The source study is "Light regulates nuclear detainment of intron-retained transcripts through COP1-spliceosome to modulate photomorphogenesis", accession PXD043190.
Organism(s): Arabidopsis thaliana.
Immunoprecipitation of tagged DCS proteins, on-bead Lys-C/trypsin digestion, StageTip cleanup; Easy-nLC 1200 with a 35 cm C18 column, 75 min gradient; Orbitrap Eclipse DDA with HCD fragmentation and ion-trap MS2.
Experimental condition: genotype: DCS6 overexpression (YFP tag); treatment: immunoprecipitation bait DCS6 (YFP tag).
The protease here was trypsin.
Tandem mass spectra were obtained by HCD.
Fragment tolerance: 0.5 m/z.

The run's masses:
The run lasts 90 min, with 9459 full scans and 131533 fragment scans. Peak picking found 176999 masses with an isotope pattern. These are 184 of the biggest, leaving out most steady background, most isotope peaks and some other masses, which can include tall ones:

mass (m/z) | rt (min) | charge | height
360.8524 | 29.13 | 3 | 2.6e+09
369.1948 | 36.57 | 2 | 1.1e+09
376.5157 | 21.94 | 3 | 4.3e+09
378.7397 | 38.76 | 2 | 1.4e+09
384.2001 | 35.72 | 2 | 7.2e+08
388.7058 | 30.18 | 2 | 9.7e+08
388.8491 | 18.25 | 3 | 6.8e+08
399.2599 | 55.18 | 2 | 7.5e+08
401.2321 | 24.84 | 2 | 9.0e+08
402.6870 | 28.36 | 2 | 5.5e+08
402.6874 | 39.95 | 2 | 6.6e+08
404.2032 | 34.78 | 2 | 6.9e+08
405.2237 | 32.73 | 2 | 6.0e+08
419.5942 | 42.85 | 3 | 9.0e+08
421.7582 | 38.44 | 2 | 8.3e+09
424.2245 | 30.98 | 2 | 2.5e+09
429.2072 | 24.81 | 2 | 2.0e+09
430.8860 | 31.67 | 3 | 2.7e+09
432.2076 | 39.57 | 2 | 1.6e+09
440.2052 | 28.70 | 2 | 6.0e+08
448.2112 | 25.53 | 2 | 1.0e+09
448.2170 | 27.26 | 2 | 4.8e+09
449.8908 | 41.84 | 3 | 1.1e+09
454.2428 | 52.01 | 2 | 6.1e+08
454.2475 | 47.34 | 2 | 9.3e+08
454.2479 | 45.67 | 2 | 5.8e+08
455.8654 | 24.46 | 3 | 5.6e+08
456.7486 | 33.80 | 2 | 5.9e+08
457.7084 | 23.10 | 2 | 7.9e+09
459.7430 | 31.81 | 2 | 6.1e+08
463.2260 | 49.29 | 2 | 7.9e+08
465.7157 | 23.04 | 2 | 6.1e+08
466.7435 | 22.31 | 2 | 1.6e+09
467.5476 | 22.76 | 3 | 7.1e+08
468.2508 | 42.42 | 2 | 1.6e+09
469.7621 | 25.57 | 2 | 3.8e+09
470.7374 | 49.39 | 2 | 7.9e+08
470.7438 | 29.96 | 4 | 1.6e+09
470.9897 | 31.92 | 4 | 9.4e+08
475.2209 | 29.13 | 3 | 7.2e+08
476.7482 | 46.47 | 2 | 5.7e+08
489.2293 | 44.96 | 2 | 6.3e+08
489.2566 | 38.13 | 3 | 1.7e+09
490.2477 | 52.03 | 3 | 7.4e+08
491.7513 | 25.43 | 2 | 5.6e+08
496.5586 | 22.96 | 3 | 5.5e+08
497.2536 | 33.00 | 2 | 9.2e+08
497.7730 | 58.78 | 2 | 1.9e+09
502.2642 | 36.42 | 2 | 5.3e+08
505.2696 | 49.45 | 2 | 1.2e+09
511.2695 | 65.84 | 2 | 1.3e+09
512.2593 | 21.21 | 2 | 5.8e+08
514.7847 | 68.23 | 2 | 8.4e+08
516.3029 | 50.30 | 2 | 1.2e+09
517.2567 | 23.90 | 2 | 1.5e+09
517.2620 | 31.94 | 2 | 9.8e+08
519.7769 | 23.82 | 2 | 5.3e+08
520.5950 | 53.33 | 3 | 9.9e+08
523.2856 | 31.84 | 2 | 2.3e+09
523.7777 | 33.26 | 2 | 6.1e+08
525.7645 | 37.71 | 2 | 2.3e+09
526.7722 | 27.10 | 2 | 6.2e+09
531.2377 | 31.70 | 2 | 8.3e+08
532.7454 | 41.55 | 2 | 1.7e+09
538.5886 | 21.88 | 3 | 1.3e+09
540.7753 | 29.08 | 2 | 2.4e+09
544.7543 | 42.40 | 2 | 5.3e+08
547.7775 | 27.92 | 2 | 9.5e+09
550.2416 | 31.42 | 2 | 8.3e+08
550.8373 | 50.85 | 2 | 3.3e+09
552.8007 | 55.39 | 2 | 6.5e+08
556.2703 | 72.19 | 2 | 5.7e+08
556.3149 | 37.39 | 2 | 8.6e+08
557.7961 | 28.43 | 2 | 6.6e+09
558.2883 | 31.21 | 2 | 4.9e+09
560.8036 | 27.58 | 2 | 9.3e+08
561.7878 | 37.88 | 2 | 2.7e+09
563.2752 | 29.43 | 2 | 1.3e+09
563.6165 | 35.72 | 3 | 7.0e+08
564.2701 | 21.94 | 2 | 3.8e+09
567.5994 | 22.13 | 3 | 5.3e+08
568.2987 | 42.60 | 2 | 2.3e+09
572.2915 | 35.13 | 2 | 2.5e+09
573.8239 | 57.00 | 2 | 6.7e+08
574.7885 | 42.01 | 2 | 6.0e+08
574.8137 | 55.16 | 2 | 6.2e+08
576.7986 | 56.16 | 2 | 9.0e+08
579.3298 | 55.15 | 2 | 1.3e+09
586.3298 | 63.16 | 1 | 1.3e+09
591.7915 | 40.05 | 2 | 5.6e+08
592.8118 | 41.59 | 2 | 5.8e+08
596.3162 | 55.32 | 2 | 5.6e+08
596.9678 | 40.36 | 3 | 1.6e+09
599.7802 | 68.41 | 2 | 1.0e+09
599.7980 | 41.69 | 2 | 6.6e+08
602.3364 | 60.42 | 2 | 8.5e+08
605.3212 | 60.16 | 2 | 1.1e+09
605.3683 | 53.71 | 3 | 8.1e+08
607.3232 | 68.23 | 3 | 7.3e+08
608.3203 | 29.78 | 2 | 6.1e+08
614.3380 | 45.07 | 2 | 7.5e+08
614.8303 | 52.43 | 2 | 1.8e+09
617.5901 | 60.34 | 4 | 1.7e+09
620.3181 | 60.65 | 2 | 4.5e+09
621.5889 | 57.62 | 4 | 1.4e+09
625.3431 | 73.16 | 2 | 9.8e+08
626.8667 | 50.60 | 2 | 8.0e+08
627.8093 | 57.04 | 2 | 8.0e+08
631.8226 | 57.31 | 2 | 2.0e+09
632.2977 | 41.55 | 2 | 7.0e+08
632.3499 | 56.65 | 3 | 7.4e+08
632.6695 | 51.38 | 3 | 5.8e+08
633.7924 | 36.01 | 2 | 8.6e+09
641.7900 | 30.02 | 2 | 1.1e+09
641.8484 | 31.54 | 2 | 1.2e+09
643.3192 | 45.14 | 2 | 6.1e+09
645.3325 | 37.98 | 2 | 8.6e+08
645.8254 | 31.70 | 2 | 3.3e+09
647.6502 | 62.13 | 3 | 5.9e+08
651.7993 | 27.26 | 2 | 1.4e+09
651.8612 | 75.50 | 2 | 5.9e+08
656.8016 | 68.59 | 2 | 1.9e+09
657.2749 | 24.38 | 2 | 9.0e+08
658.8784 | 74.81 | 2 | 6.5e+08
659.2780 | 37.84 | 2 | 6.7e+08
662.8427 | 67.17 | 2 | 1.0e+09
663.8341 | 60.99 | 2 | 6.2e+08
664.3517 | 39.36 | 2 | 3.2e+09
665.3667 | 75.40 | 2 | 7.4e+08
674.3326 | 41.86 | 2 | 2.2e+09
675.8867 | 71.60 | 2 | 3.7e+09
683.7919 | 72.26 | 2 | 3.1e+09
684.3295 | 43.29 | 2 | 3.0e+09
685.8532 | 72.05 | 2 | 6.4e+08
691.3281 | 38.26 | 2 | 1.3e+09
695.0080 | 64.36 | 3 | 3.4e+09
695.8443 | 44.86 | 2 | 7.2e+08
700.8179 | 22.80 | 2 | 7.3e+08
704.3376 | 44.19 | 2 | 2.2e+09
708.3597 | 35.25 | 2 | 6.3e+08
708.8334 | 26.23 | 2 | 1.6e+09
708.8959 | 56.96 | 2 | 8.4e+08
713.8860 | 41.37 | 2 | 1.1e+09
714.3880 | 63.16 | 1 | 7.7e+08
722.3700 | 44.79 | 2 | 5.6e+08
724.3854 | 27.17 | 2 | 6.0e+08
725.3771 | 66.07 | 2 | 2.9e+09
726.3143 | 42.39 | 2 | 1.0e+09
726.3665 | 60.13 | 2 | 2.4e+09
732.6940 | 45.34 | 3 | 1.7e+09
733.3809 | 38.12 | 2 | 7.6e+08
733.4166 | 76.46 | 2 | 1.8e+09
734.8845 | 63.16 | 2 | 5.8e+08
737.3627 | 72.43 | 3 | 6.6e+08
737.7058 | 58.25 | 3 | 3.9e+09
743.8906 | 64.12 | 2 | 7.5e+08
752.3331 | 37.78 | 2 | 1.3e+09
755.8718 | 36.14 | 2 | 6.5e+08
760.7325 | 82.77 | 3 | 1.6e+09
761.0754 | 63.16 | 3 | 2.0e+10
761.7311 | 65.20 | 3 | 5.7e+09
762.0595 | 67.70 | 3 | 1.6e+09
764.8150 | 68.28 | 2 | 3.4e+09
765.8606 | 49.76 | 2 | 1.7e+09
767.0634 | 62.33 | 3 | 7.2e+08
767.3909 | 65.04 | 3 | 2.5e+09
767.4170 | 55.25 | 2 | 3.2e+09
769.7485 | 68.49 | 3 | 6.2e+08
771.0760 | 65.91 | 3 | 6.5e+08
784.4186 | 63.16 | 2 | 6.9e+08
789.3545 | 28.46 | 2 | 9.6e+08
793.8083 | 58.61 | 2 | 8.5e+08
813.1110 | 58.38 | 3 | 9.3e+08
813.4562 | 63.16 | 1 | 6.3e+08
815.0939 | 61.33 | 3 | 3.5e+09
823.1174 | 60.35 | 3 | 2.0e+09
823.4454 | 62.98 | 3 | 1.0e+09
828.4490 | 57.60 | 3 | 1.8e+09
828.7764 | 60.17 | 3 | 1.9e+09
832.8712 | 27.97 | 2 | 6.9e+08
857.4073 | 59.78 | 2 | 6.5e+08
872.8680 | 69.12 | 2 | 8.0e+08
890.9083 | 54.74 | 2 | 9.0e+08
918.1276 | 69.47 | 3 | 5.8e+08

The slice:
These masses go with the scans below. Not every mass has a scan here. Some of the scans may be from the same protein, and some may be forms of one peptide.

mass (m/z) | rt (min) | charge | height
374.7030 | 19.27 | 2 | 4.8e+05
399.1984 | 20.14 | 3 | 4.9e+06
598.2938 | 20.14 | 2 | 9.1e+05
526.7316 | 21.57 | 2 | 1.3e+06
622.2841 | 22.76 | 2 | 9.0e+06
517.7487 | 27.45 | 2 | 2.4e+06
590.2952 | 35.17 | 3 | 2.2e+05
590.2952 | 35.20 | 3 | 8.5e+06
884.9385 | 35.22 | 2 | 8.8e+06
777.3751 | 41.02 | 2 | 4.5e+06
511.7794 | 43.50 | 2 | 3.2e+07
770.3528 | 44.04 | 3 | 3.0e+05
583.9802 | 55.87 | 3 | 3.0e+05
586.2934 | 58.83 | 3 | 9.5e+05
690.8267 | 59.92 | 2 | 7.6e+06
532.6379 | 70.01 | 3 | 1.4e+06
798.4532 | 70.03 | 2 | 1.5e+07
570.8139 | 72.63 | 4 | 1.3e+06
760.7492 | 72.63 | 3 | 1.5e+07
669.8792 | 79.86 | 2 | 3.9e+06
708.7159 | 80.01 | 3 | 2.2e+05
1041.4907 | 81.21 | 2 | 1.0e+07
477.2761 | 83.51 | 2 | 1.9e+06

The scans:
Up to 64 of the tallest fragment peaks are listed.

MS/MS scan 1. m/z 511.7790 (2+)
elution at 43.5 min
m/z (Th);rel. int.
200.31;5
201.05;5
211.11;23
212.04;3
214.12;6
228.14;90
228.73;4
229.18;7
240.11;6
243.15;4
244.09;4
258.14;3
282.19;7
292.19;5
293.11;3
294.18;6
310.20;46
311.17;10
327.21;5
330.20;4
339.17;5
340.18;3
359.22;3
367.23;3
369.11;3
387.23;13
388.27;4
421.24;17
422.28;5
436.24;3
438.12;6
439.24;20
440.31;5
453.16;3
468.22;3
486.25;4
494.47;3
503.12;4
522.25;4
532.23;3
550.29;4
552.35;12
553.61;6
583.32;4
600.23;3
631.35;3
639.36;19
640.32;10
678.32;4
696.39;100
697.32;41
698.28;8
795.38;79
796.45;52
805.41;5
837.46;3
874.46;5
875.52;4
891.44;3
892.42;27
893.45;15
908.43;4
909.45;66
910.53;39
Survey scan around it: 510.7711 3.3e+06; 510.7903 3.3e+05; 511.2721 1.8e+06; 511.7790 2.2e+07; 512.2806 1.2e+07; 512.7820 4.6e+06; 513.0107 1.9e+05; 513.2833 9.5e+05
Best hit: INVGSIEYK
Confidence: confident
Peak identities:
ion	m/z
y2	310.20
y3	439.24
y4	552.35
y5	639.36
y6	696.39
y7	795.38
y8	909.45
b2	228.14
b3	327.21
y2-H2O	292.19
y3-H2O	421.24
y6-H2O	678.32
y8-H2O	891.44
y8-NH3	892.42
b2-NH3	211.11
b4-NH3	367.23
y3 13C	440.31
y5 13C	640.32
y6 13C	697.32
y7 13C	796.45
y8-NH3 13C	893.45
y8 13C	910.53

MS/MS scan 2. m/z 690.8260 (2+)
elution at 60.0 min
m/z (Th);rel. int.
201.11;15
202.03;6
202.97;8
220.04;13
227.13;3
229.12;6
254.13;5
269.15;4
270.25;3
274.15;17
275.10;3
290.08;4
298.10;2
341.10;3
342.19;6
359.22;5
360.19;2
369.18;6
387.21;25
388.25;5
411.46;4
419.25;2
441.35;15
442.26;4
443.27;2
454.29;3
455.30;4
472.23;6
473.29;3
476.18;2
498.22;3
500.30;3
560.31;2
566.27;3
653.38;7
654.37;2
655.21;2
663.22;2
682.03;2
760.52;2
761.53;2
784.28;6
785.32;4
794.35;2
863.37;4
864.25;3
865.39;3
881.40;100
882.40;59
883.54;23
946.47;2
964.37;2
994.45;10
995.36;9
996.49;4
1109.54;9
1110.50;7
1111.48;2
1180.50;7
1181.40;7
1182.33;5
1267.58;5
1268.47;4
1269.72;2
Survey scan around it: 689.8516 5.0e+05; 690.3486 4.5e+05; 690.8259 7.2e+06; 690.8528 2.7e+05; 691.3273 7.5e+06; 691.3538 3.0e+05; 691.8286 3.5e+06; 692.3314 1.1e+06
Best hit: LSADLPMSFEDR
Confidence: confident
Peak identities:
ion	m/z
y2	290.08
y3	419.25
y4	566.27
y5	653.38
y6	784.28
y7	881.40
y7 2+	441.35
y8	994.45
y9	1109.54
y10	1180.50
y11	1267.58
b2	201.11
b4	387.21
b5	500.30
y7-H2O	863.37
b3-H2O	254.13
b4-H2O	369.18
a4	359.22
a5	472.23
b4 13C	388.25
y5 13C	654.37
y6 13C	785.32
y7 13C	882.40
y9 13C	1110.50
y11 13C	1268.47

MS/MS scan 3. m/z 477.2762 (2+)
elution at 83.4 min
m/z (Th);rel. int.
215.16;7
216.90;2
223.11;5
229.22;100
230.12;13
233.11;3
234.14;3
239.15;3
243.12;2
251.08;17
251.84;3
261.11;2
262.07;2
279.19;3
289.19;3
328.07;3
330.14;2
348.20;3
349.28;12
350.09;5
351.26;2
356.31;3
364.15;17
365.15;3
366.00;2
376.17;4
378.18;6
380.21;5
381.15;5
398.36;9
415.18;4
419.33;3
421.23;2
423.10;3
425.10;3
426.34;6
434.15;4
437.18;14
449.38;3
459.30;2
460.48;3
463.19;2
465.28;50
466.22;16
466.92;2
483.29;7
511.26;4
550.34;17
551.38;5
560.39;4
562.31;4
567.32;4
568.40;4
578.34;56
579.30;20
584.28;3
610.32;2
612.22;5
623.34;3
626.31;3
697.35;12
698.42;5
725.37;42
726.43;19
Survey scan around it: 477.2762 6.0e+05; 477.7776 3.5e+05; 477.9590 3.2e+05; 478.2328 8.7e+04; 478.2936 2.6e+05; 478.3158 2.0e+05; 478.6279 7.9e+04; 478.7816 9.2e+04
Best hit: DVLHLFPL
Confidence: fairly confident
Peak identities:
ion	m/z
y2	229.22
y3	376.17
y5	626.31
b2	215.16
b4	465.28
b5	578.34
b6	725.37
b5-H2O	560.39
a5	550.34
b4 13C	466.22
b5 13C	579.30
b6 13C	726.43

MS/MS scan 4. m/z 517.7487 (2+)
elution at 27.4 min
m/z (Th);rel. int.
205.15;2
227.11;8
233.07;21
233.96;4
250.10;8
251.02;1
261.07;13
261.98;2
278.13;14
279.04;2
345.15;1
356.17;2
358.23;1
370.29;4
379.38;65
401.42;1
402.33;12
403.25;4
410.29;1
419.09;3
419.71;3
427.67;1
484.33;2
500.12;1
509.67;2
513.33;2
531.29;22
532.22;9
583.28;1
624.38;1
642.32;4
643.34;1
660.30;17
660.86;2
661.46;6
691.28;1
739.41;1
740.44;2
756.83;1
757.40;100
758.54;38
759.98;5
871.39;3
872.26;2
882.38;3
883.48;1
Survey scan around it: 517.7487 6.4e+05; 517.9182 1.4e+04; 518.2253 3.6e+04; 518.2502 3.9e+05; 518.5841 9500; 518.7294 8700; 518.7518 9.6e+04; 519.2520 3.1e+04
Best hit: YNPEEGAVR
Confidence: confident
Peak identities:
ion	m/z
y4	402.33
y5	531.29
y6	660.30
y7	757.40
y7 2+	379.38
y8	871.39
b2	278.13
y5-H2O	513.33
y6-H2O	642.32
y7-H2O 2+	370.29
b2-NH3	261.07
a2	250.10
y4 13C	403.25
y5 13C	532.22
y7 13C	758.54
y8 13C	872.26

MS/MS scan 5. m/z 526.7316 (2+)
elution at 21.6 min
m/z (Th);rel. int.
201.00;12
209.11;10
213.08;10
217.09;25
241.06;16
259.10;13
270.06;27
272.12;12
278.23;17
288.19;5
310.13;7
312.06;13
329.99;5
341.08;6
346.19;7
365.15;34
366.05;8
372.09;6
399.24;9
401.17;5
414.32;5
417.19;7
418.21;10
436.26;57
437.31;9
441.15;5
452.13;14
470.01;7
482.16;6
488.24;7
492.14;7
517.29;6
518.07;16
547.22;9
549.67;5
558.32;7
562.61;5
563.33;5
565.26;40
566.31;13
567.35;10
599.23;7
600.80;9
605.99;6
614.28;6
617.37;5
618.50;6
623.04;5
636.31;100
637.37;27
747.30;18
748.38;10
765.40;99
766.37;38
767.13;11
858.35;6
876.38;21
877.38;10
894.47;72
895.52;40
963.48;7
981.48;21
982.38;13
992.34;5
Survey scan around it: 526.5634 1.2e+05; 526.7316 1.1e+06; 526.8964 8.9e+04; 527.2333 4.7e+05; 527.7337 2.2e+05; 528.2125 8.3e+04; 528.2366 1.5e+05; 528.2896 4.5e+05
Best hit: ASEEAEASMK
Confidence: confident
Peak identities:
ion	m/z
y2	278.23
y3	365.15
y4	436.26
y5	565.26
y6	636.31
y7	765.40
y8	894.47
y9	981.48
b3	288.19
b4	417.19
b5	488.24
b6	617.37
y4-H2O	418.21
y8-H2O	876.38
y9-H2O	963.48
b3-H2O	270.06
b4-H2O	399.24
b6-H2O	599.23
parent-H2O 2+	518.07
y3 13C	366.05
y4 13C	437.31
y5 13C	566.31
y6 13C	637.37
y7 13C	766.37
y8 13C	895.52
y9 13C	982.38

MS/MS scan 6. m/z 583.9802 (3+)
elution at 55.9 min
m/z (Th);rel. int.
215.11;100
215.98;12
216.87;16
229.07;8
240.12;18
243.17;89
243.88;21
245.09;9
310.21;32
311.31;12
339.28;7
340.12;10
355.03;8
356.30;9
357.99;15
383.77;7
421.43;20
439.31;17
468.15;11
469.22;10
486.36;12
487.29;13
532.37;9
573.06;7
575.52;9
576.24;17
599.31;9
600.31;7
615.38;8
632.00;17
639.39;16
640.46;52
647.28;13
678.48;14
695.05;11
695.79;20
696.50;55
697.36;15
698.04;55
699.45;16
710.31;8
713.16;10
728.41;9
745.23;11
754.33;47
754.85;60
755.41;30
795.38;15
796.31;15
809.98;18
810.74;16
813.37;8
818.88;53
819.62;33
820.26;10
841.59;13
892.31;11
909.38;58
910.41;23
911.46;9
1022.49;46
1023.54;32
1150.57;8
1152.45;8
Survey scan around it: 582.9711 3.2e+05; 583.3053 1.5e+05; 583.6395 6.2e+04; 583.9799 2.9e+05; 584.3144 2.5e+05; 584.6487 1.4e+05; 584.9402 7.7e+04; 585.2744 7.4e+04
Compared with scan 1, the neutral mass is about 727.38 Da heavier. The peaks in common include that scan's y2, y3, y5, y6, y7 and y8.
Best hit: IELDEKINVGSIEYK
Confidence: confident
Peak identities:
ion	m/z
y2	310.21
y3	439.31
y5	639.39
y6	696.50
y7	795.38
y8	909.38
y9	1022.49
y10	1150.57
y10 2+	576.24
y11 2+	640.46
y12 2+	698.04
y13 2+	754.85
y14 2+	818.88
b2	243.17
b3	356.30
b6	728.41
b7	841.59
b3-NH3	339.28
b6-H2O	710.31
a2	215.11
y6 13C	697.36
y8 13C	910.41
y9 13C	1023.54

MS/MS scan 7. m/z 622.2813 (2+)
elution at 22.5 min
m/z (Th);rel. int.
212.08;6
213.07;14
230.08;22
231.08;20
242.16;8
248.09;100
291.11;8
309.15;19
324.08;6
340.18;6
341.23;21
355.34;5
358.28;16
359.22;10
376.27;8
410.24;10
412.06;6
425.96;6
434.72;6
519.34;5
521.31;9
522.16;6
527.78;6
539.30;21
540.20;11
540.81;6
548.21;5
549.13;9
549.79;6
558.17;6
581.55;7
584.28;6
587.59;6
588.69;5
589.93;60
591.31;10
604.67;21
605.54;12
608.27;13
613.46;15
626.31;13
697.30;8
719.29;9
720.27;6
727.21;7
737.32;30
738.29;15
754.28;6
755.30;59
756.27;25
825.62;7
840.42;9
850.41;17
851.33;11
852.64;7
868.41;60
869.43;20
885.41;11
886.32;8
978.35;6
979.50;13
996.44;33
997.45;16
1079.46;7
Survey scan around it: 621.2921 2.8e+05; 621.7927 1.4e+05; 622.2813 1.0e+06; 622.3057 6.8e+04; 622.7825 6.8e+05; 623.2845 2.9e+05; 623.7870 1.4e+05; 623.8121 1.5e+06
Best hit: NGHTESELQTQ
Confidence: confident
Peak identities:
ion	m/z
y2	248.09
y3	376.27
b3	309.15
b4	410.24
b5	539.30
b6	626.31
b7	755.30
b8	868.41
b9	996.44
y2-H2O	230.08
y3-H2O	358.28
b3-H2O	291.11
b5-H2O	521.31
b6-H2O	608.27
b7-H2O	737.32
b8-H2O	850.41
b9-H2O	978.35
b9-NH3	979.50
b10-H2O	1079.46
a8	840.42
parent-H2O 2+	613.46
b7 13C	756.27
b8 13C	869.43
b9 13C	997.45

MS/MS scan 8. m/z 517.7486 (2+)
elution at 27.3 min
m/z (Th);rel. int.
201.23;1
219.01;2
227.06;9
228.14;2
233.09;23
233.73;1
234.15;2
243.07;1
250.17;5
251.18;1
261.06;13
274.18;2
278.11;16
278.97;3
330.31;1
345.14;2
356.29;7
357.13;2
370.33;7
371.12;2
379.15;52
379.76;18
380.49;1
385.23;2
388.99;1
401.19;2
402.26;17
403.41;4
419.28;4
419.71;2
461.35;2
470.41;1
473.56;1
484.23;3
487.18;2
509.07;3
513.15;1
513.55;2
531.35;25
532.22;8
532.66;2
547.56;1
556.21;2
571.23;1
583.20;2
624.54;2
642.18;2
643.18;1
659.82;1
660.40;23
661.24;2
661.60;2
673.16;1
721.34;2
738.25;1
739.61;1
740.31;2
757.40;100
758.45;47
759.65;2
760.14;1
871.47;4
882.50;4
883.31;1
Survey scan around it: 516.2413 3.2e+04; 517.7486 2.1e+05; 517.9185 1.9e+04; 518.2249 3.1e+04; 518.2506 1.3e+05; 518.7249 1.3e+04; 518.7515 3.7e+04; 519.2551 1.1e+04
The same precursor as scan 4 and at about the same time. Shared peaks include that scan's b2, y4, y5, y6, y7, y7 2+ and y8.
Best hit: YNPEEGAVR
Confidence: confident
Peak identities:
ion	m/z
y2	274.18
y4	402.26
y5	531.35
y6	660.40
y7	757.40
y7 2+	379.15
y8	871.47
b2	278.11
y4-NH3	385.23
y7-NH3	740.31
b2-NH3	261.06
a2	250.17
y4 13C	403.41
y5 13C	532.22
y6 13C	661.24
y7 13C	758.45

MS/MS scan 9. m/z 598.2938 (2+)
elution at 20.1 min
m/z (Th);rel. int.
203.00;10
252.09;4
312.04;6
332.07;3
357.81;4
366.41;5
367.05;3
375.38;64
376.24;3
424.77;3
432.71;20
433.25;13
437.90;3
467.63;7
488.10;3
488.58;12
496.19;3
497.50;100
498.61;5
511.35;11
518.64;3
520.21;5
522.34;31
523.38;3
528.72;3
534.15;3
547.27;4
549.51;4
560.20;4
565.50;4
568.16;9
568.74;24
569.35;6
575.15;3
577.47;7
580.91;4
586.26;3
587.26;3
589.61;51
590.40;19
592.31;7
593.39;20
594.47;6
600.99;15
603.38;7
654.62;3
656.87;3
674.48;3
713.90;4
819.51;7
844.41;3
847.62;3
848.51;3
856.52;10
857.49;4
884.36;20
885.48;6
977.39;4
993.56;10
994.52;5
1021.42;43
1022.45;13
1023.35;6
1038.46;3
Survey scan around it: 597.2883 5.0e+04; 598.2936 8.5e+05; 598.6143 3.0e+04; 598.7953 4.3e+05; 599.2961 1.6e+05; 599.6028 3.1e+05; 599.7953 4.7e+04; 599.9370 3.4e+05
Best hit: SDEDRAPIHR
Confidence: confident
Peak identities:
ion	m/z
y4	522.34
y5	593.39
y6 2+	375.38
y7 2+	432.71
y8	993.56
y8 2+	497.50
b2	203.00
b3	332.07
b5	603.38
b6	674.48
b8	884.36
b9	1021.42
b9 2+	511.35
b5-NH3	586.26
a8	856.52
parent-H2O 2+	589.61
y4 13C	523.38
y5 13C	594.47
b8 13C	885.48
y8 13C	994.52
b9 13C	1022.45

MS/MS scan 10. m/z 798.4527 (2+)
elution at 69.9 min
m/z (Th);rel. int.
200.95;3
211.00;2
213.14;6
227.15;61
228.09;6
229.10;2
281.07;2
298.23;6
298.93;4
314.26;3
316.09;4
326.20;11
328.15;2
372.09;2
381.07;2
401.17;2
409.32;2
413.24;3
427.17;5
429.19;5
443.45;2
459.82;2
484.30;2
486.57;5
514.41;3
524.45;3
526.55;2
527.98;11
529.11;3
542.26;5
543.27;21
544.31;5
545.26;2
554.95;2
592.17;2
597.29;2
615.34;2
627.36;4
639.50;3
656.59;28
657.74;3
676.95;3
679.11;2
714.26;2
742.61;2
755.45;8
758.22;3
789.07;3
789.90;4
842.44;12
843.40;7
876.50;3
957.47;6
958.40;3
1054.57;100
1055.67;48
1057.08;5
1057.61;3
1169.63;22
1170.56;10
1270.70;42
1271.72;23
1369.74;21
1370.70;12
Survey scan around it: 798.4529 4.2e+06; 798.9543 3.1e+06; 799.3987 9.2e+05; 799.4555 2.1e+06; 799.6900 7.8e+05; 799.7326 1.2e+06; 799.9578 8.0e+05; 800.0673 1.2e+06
Best hit: ILVTDPDSVLGPLTR
Confidence: confident
Peak identities:
ion	m/z
y5	543.27
y6	656.59
y7	755.45
y8	842.44
y9	957.47
y10	1054.57
y10 2+	527.98
y11	1169.63
y12	1270.70
y13	1369.74
b2	227.15
b3	326.20
b4	427.17
b5	542.26
b4-H2O	409.32
a3	298.23
a5	514.41
y5 13C	544.31
y6 13C	657.74
y8 13C	843.40
y9 13C	958.40
y10 13C	1055.67
y11 13C	1170.56
y12 13C	1271.72
y13 13C	1370.70

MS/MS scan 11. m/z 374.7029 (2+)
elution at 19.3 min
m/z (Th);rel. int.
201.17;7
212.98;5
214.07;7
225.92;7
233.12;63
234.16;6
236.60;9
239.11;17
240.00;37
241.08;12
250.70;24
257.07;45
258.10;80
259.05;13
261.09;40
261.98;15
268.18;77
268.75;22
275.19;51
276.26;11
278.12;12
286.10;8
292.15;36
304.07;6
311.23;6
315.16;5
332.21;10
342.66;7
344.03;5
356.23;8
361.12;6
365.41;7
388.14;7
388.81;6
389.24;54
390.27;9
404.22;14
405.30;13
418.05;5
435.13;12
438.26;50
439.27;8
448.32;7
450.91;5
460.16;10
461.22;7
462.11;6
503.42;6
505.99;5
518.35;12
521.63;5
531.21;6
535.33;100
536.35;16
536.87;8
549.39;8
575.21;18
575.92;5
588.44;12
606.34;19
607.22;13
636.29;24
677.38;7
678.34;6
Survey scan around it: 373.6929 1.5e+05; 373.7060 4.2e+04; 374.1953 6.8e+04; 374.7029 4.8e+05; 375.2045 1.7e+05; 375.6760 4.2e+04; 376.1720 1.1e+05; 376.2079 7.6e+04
Best hit: AAAPYQK
Confidence: leaning
Peak identities:
ion	m/z
y2	275.19
y3	438.26
y4	535.33
y4 2+	268.18
y5	606.34
y6	677.38
b3	214.07
b4	311.23
y2-H2O	257.07
y3 13C	439.27
y4 13C	536.35

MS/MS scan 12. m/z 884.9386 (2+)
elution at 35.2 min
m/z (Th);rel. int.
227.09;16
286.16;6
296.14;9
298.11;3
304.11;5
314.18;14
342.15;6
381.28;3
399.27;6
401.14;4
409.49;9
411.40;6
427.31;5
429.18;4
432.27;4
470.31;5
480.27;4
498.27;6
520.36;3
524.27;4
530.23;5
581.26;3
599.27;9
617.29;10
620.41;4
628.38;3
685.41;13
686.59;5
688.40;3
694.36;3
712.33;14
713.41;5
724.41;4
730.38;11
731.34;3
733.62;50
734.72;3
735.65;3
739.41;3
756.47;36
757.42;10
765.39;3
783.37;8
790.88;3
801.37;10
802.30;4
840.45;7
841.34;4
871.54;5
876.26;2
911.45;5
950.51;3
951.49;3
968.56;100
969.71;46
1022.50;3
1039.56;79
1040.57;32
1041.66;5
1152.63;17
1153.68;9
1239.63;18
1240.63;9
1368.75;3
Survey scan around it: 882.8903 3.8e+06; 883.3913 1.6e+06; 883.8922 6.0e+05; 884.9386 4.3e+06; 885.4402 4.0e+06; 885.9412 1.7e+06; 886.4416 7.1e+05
Best hit: STDPESIAPDAPRPTSK
Confidence: confident
Peak identities:
ion	m/z
y4	432.27
y6	685.41
y7	756.47
y8	871.54
y9	968.56
y10	1039.56
y10 2+	520.36
y11	1152.63
y12	1239.63
y12 2+	620.41
y13	1368.75
y14 2+	733.62
y15 2+	790.88
b3	304.11
b4	401.14
b5	530.23
b6	617.29
b7	730.38
b8	801.37
y7-NH3	739.41
y9-H2O	950.51
y10-NH3	1022.50
b3-H2O	286.16
b6-H2O	599.27
b7-H2O	712.33
b8-H2O	783.37
y6 13C	686.59
b7-H2O 13C	713.41
b7 13C	731.34
y7 13C	757.42
b8 13C	802.30
y9 13C	969.71
y10 13C	1040.57
y11 13C	1153.68
y12 13C	1240.63

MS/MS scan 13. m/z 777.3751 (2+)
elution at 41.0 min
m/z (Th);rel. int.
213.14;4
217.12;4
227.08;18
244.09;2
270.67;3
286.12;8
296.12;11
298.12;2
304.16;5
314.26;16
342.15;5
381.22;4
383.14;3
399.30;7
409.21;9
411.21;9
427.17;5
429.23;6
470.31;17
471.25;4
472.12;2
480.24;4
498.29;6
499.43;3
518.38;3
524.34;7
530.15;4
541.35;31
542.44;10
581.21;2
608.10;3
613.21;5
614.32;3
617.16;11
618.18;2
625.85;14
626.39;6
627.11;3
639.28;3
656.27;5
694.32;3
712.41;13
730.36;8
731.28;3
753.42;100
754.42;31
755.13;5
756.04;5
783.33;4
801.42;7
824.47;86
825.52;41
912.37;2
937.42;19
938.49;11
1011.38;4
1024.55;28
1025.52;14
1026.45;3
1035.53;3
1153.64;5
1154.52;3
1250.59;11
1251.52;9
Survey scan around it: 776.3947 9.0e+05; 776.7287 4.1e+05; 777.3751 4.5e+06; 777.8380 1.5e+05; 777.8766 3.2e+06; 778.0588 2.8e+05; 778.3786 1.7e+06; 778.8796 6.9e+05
Against scan 12, this peptide measures about 215.13 Da lighter. Recurring here: that scan's b3, b5, b6, b7 and b8. Shifted by that mass: scan 12's y4 to 217.12 (y2 here), y6 to 470.31 (y4 here), y7 to 541.35 (y5 here), y8 to 656.27 (y6 here), y9 to 753.42 (y7 here).
Best hit: STDPESIAPDAPRPT
Confidence: confident
Peak identities:
ion	m/z
y2	217.12
y4	470.31
y5	541.35
y6	656.27
y7	753.42
y8	824.47
y9	937.42
y10	1024.55
y11	1153.64
y12	1250.59
y12 2+	625.85
b3	304.16
b5	530.15
b6	617.16
b7	730.36
b8	801.42
y5-NH3	524.34
y6-NH3	639.28
b3-H2O	286.12
b4-H2O	383.14
b7-H2O	712.41
b8-H2O	783.33
y4 13C	471.25
y5 13C	542.44
b6 13C	618.18
b7 13C	731.28
y7 13C	754.42
y8 13C	825.52
y9 13C	938.49
y10 13C	1025.52
y11 13C	1154.52
y12 13C	1251.52

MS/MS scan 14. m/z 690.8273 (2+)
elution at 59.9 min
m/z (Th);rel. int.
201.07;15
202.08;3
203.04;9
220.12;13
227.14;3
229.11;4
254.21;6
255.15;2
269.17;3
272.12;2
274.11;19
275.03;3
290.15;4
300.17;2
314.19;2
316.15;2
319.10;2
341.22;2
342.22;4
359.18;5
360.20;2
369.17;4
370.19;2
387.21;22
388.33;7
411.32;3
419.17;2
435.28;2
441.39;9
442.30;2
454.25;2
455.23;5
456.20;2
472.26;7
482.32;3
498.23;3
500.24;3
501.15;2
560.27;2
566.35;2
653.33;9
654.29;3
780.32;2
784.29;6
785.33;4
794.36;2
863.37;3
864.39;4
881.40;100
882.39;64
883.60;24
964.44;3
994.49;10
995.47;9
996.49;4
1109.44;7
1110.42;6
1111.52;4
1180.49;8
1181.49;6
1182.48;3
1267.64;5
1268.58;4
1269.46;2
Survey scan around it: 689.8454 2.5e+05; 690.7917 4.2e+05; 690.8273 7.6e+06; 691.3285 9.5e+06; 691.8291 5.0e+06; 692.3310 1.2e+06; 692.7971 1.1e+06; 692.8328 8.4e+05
Same precursor as scan 2 and at about the same time. Shared peaks include that scan's y5, y6, y7, y7 2+, y8, y9, y10 and y11.
Best hit: LSADLPMSFEDR
Confidence: confident
Peak identities:
ion	m/z
y2	290.15
y3	419.17
y4	566.35
y5	653.33
y6	784.29
y7	881.40
y7 2+	441.39
y8	994.49
y9	1109.44
y10	1180.49
y11	1267.64
b2	201.07
b4	387.21
b5	500.24
y7-H2O	863.37
y7-NH3	864.39
b3-H2O	254.21
b4-H2O	369.17
b5-H2O	482.32
a4	359.18
a5	472.26
b4 13C	388.33
y5 13C	654.29
y7 13C	882.39
y9 13C	1110.42
y10 13C	1181.49
y11 13C	1268.58

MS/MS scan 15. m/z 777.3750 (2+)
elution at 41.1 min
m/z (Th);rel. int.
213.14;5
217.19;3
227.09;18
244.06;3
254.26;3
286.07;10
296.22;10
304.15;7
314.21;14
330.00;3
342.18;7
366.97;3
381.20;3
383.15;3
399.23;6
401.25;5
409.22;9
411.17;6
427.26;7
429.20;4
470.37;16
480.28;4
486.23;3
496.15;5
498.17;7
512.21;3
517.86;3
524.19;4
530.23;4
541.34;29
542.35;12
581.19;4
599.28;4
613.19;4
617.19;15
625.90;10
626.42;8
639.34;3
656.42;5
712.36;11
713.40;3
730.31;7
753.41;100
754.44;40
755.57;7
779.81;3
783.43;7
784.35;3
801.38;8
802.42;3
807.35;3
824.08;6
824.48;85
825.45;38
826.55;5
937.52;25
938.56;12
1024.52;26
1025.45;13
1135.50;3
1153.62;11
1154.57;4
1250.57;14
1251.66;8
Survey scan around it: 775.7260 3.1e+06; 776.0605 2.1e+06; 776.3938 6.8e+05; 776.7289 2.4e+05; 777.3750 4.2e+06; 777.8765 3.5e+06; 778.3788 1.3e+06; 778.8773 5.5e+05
Same precursor as scan 13 and at about the same time. Shared peaks include scan 13's y6, y7, y8, y9, y10, y11, y12 and y12 2+.
Best hit: STDPESIAPDAPRPT
Confidence: confident
Peak identities:
ion	m/z
y2	217.19
y4	470.37
y5	541.34
y6	656.42
y7	753.41
y8	824.48
y9	937.52
y10	1024.52
y11	1153.62
y12	1250.57
y12 2+	625.90
b3	304.15
b4	401.25
b5	530.23
b6	617.19
b7	730.31
b8	801.38
y6-NH3	639.34
y8-NH3	807.35
y11-H2O	1135.50
b3-H2O	286.07
b4-H2O	383.15
b5-H2O	512.21
b6-H2O	599.28
b7-H2O	712.36
b8-H2O	783.43
y5 13C	542.35
b7-H2O 13C	713.40
y7 13C	754.44
b8-H2O 13C	784.35
b8 13C	802.42
y8 13C	825.45
y9 13C	938.56
y10 13C	1025.45
y11 13C	1154.57
y12 13C	1251.66

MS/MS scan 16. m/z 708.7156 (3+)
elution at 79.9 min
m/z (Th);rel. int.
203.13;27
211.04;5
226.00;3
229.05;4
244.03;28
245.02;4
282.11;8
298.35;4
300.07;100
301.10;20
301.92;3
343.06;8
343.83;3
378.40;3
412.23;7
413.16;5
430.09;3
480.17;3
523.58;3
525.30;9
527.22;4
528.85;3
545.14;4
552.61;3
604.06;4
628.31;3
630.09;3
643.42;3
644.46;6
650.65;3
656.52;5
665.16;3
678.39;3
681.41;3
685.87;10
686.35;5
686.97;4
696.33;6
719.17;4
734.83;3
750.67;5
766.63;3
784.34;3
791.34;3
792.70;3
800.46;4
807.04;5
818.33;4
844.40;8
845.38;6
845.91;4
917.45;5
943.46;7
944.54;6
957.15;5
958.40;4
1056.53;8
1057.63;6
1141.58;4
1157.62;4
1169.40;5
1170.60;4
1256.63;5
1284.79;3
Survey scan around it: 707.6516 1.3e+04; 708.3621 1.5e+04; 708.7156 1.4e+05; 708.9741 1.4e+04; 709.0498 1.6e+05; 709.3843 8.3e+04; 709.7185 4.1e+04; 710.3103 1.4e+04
Best hit: DQVSIIPFRGDAAEVLLPPS
Confidence: confident
Peak identities:
ion	m/z
y2	203.13
y3	300.07
y14 2+	734.83
b2	244.03
b3	343.06
b4	430.09
b9	1056.53
b13 2+	685.87
y3-H2O	282.11
b2-H2O	226.00
b5-H2O	525.30
a6	628.31
b9 13C	1057.63

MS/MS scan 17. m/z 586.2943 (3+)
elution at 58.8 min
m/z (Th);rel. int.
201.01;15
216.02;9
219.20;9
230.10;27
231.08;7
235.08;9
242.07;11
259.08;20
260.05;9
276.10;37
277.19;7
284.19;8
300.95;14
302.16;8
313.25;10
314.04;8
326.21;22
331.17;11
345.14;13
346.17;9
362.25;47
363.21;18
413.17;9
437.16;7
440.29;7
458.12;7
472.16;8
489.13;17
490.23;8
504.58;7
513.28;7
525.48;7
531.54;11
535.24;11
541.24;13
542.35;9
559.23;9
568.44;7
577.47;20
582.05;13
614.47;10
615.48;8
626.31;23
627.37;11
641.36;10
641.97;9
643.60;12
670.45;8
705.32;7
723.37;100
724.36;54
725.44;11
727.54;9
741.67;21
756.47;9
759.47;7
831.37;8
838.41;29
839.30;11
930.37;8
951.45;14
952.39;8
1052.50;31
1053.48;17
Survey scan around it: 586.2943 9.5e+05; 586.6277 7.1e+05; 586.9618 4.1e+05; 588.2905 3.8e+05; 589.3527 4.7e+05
Best hit: FQSLTQTLDPHYHGL
Confidence: confident
Peak identities:
ion	m/z
y3	326.21
y5	626.31
y6	723.37
y6 2+	362.25
y7	838.41
y8	951.45
y9	1052.50
y11 2+	641.36
y13 2+	741.67
b2	276.10
b2-NH3	259.08
b3-H2O	345.14
y5 13C	627.37
y6 13C	724.36
y7 13C	839.30
y8 13C	952.39
y9 13C	1053.48

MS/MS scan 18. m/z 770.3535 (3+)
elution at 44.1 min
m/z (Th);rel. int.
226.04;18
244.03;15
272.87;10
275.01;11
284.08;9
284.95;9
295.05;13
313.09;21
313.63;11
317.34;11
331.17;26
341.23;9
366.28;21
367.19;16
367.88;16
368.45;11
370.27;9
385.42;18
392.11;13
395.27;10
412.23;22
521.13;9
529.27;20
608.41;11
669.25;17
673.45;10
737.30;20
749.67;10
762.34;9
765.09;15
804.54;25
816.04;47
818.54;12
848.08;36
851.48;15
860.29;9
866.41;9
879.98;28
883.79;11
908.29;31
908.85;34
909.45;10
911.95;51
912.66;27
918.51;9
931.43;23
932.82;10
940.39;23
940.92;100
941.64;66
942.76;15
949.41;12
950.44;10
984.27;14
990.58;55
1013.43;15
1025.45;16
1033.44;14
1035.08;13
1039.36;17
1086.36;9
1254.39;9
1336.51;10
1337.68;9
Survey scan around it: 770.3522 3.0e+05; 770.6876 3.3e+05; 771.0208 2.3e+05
Best hit: ENSVGGASGLTGEHFNSTIM(ox)ER
Confidence: confident
Peak identities:
ion	m/z
y7	866.41
y8	1013.43
y11	1336.51
y11 2+	669.25
y14 2+	804.54
y15 2+	848.08
y16 2+	883.79
y17 2+	911.95
y17 3+	608.41
y18 2+	940.92
y20 2+	1033.44
b2	244.03
b3	331.17
b3-H2O	313.09
b4-H2O	412.23
b2-H2O or y3 2+	226.04
y11 13C	1337.68

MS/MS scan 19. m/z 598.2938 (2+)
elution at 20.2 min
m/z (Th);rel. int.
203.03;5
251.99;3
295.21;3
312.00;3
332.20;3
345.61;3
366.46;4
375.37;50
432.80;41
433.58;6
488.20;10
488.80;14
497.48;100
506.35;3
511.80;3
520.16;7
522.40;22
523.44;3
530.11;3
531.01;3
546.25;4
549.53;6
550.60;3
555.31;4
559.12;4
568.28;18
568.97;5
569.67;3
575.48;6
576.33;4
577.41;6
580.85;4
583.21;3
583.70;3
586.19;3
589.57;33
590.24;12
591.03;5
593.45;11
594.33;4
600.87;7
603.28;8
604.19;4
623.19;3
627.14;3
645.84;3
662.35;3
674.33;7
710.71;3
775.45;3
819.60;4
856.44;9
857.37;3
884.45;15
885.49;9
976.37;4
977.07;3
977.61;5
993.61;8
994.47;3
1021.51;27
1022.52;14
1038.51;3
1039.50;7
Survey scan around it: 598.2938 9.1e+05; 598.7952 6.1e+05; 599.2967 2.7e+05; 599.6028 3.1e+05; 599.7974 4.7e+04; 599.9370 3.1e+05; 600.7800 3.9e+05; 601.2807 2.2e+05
The same precursor as scan 9 and at about the same time. Shared peaks include that scan's b8, b9, y4, y5, y6 2+, y7 2+, y8 and y8 2+.
Best hit: SDEDRAPIHR
Confidence: confident
Peak identities:
ion	m/z
y4	522.40
y5	593.45
y6 2+	375.37
y7 2+	432.80
y8	993.61
y8 2+	497.48
b2	203.03
b3	332.20
b5	603.28
b6	674.33
b8	884.45
b9	1021.51
y2-NH3	295.21
b5-NH3	586.19
a8	856.44
parent-H2O 2+	589.57
parent-NH3 2+	590.24
y4 13C	523.44
y5 13C	594.33
b5 13C	604.19
b8 13C	885.49
y8 13C	994.47
b9 13C	1022.52

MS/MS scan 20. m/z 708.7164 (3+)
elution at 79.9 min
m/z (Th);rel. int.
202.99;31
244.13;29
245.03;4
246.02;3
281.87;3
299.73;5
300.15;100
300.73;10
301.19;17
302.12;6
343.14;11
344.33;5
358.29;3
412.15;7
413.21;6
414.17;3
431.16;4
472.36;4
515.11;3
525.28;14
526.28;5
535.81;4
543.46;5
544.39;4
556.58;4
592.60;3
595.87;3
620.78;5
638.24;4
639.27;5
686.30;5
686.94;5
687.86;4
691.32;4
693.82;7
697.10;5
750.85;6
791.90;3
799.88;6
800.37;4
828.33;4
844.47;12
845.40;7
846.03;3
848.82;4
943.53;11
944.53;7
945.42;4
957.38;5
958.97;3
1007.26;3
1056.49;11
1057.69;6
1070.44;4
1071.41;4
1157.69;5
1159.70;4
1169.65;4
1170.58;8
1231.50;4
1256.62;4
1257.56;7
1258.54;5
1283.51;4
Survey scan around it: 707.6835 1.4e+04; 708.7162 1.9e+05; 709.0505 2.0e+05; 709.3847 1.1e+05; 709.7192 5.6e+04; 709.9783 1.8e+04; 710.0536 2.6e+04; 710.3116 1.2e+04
The same precursor as scan 16 and at about the same time. Shared peaks include that scan's b2, b3, b9, y2 and y3.
Best hit: DQVSIIPFRGDAAEVLLPPS
Confidence: confident
Peak identities:
ion	m/z
y2	202.99
y3	300.15
b2	244.13
b3	343.14
b9	1056.49
b15 2+	799.88
b4-H2O	412.15
b5-H2O	525.28
b6-NH3	639.27
b9 13C	1057.69

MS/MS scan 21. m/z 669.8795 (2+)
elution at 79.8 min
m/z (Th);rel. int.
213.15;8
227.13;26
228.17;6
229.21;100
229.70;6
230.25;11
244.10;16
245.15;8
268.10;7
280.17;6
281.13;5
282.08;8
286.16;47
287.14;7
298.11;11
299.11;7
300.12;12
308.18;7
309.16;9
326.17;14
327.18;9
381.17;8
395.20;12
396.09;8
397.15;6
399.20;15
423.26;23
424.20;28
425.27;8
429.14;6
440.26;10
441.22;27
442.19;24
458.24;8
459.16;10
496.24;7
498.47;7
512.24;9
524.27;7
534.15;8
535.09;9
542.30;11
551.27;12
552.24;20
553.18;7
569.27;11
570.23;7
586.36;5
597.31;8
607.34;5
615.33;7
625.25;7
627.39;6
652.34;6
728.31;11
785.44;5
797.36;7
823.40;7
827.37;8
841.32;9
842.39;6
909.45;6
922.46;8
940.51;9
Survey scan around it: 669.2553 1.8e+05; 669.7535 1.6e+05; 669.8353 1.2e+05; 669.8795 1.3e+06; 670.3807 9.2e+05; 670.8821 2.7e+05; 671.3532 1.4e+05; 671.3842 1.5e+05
Compared with scan 10, this peptide measures about 257.15 Da lighter. Recurring here: that scan's b2, b3 and b5. Shifted by that mass: that scan's y5 to 286.16 (y3 here), y6 to 399.20 (y4 here), y10 to 797.36 (y8 here).
Best hit: ILVTDPDSVLGPL
Confidence: confident
Peak identities:
ion	m/z
y2	229.21
y3	286.16
y4	399.20
y8	797.36
b2	227.13
b3	326.17
b5	542.30
b8	841.32
b9	940.51
y3-H2O	268.10
y4-H2O	381.17
b3-H2O	308.18
b5-H2O	524.27
b8-H2O	823.40
b9-H2O	922.46

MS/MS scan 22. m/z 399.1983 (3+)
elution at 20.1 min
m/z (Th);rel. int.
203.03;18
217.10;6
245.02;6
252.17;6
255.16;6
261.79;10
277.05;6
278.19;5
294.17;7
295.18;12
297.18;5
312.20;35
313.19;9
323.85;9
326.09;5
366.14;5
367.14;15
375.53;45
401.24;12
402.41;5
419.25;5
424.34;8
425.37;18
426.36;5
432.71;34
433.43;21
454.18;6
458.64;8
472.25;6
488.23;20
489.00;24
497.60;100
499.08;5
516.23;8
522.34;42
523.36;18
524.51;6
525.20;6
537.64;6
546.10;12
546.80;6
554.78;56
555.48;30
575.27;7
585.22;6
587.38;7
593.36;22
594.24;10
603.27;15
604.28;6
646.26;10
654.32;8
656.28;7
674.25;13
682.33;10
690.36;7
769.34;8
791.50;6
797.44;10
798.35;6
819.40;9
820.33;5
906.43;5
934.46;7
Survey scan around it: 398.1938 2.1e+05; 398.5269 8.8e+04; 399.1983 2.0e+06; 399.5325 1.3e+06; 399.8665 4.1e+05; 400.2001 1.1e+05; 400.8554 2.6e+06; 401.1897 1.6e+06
Same neutral mass as scan 9, at another charge and at about the same time. Shared peaks include scan 9's b2, b5, b6, y4, y5, y6 2+, y7 2+ and y8 2+.
Best hit: SDEDRAPIHR
Confidence: confident
Peak identities:
ion	m/z
y2	312.20
y3	425.37
y4	522.34
y4 2+	261.79
y5	593.36
y5 2+	297.18
y6 2+	375.53
y7 2+	432.71
y8 2+	497.60
y9 2+	554.78
b2	203.03
b5	603.27
b6	674.25
y2-H2O	294.17
y2-NH3	295.18
y8-H2O 2+	488.23
b5-H2O	585.22
b6-H2O	656.28
y3 13C	426.36
y4 13C	523.36
y5 13C	594.24
b5 13C	604.28

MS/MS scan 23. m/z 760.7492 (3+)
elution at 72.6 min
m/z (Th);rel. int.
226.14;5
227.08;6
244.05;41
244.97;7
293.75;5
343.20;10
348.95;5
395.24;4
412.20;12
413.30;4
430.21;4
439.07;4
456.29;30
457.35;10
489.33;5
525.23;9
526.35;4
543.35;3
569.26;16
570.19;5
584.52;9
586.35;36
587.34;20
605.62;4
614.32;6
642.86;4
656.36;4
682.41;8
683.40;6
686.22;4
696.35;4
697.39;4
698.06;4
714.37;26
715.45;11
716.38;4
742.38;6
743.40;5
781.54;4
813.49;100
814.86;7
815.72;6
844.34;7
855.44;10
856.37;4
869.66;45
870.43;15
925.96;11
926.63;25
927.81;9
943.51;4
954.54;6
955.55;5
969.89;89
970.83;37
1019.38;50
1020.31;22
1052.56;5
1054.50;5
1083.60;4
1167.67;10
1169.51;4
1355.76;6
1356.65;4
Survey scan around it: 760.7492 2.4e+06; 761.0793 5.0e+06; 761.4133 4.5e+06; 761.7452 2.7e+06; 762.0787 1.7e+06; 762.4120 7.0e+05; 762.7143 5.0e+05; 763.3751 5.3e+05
Compared with scan 20, this peptide measures about 156.10 Da heavier. Recurring here: that scan's b2 and b3. Moved by the same mass: scan 20's y3 to 456.29 (y4 here).
Best hit: DQVSIIPFRGDAAEVLLPPSR
Confidence: confident
Peak identities:
ion	m/z
y4	456.29
y5	569.26
y6	682.41
y7	781.54
y10	1052.56
y11	1167.67
y11 2+	584.52
y16 2+	869.66
y17 2+	925.96
y18 2+	969.89
y19 2+	1019.38
b2	244.05
b3	343.20
b4	430.21
b5	543.35
b6	656.36
b2-H2O	226.14
b2-NH3	227.08
b4-H2O	412.20
b5-H2O	525.23
b4-H2O 13C	413.30
y4 13C	457.35
y5 13C	570.19

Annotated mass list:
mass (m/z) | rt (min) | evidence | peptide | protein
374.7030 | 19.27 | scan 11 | AAAPYQK (uncertain) | CHLD, if the peptide is right
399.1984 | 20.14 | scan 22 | SDEDRAPIHR | At3g59020
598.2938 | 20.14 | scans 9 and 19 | SDEDRAPIHR | At3g59020
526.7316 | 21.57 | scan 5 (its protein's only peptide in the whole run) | ASEEAEASMK | AT3G45050 protein (B9DG54) (rests on one peptide)
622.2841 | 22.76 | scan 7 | NGHTESELQTQ | Non-lysosomal glucosylceramidase (A0A5S9XRL0)
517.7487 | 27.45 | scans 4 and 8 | YNPEEGAVR | CHLD
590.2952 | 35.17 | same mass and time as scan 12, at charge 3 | STDPESIAPDAPRPTSK | CHLD
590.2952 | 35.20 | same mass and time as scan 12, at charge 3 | STDPESIAPDAPRPTSK | CHLD
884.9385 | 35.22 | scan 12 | STDPESIAPDAPRPTSK | CHLD
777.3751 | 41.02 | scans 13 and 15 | STDPESIAPDAPRPT | CHLD
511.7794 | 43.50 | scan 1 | INVGSIEYK | hypothetical protein (A0A7G2E0W2)
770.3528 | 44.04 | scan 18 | ENSVGGASGLTGEHFNSTIM(ox)ER | Non-lysosomal glucosylceramidase (A0A5S9XRL0)
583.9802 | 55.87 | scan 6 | IELDEKINVGSIEYK | hypothetical protein (A0A7G2E0W2)
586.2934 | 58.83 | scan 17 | FQSLTQTLDPHYHGL | At3g59020
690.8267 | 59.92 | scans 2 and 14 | LSADLPMSFEDR | CHLD
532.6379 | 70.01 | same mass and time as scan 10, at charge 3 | ILVTDPDSVLGPLTR | At2g40290
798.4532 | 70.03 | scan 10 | ILVTDPDSVLGPLTR | At2g40290
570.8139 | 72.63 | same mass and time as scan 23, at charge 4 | DQVSIIPFRGDAAEVLLPPSR | CHLD
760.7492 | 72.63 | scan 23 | DQVSIIPFRGDAAEVLLPPSR | CHLD
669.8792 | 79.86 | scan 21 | ILVTDPDSVLGPL | At2g40290
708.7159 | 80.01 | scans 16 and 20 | DQVSIIPFRGDAAEVLLPPS | CHLD
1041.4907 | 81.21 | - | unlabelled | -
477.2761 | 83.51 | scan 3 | DVLHLFPL | Non-lysosomal glucosylceramidase (A0A5S9XRL0)

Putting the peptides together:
- Scans 1 and 6: 2 peptides of hypothetical protein (AT9943_LOCUS3214, A0A7G2E0W2). These scans cover residues 130-144 of its 516 residues.
- Scans 2, 4, 8, 12, 13, 14, 15, 16, 20 and 23: 6 peptides of Magnesium-chelatase subunit ChlD, chloroplastic (CHLD, Q9SJE1). These scans cover residues 265-273, 284-295, 593-613 and 673-689 of its 760 residues. Scan 11 may belong here too.
- Scans 3, 7 and 18: 3 peptides of Non-lysosomal glucosylceramidase (C24_LOCUS17486, A0A5S9XRL0). These scans cover residues 4-14, 46-53 and 236-257 of its 922 residues.
- Scans 9, 17, 19 and 22: 2 peptides of Importin beta-like SAD2 homolog (At3g59020, F4J738). These scans cover residues 158-167 and 986-1000 of its 1030 residues.
- Scans 10 and 21: 2 peptides of Eukaryotic translation initiation factor 2 subunit alpha homolog (At2g40290, Q9SIZ2). These scans cover residues 151-165 of its 344 residues.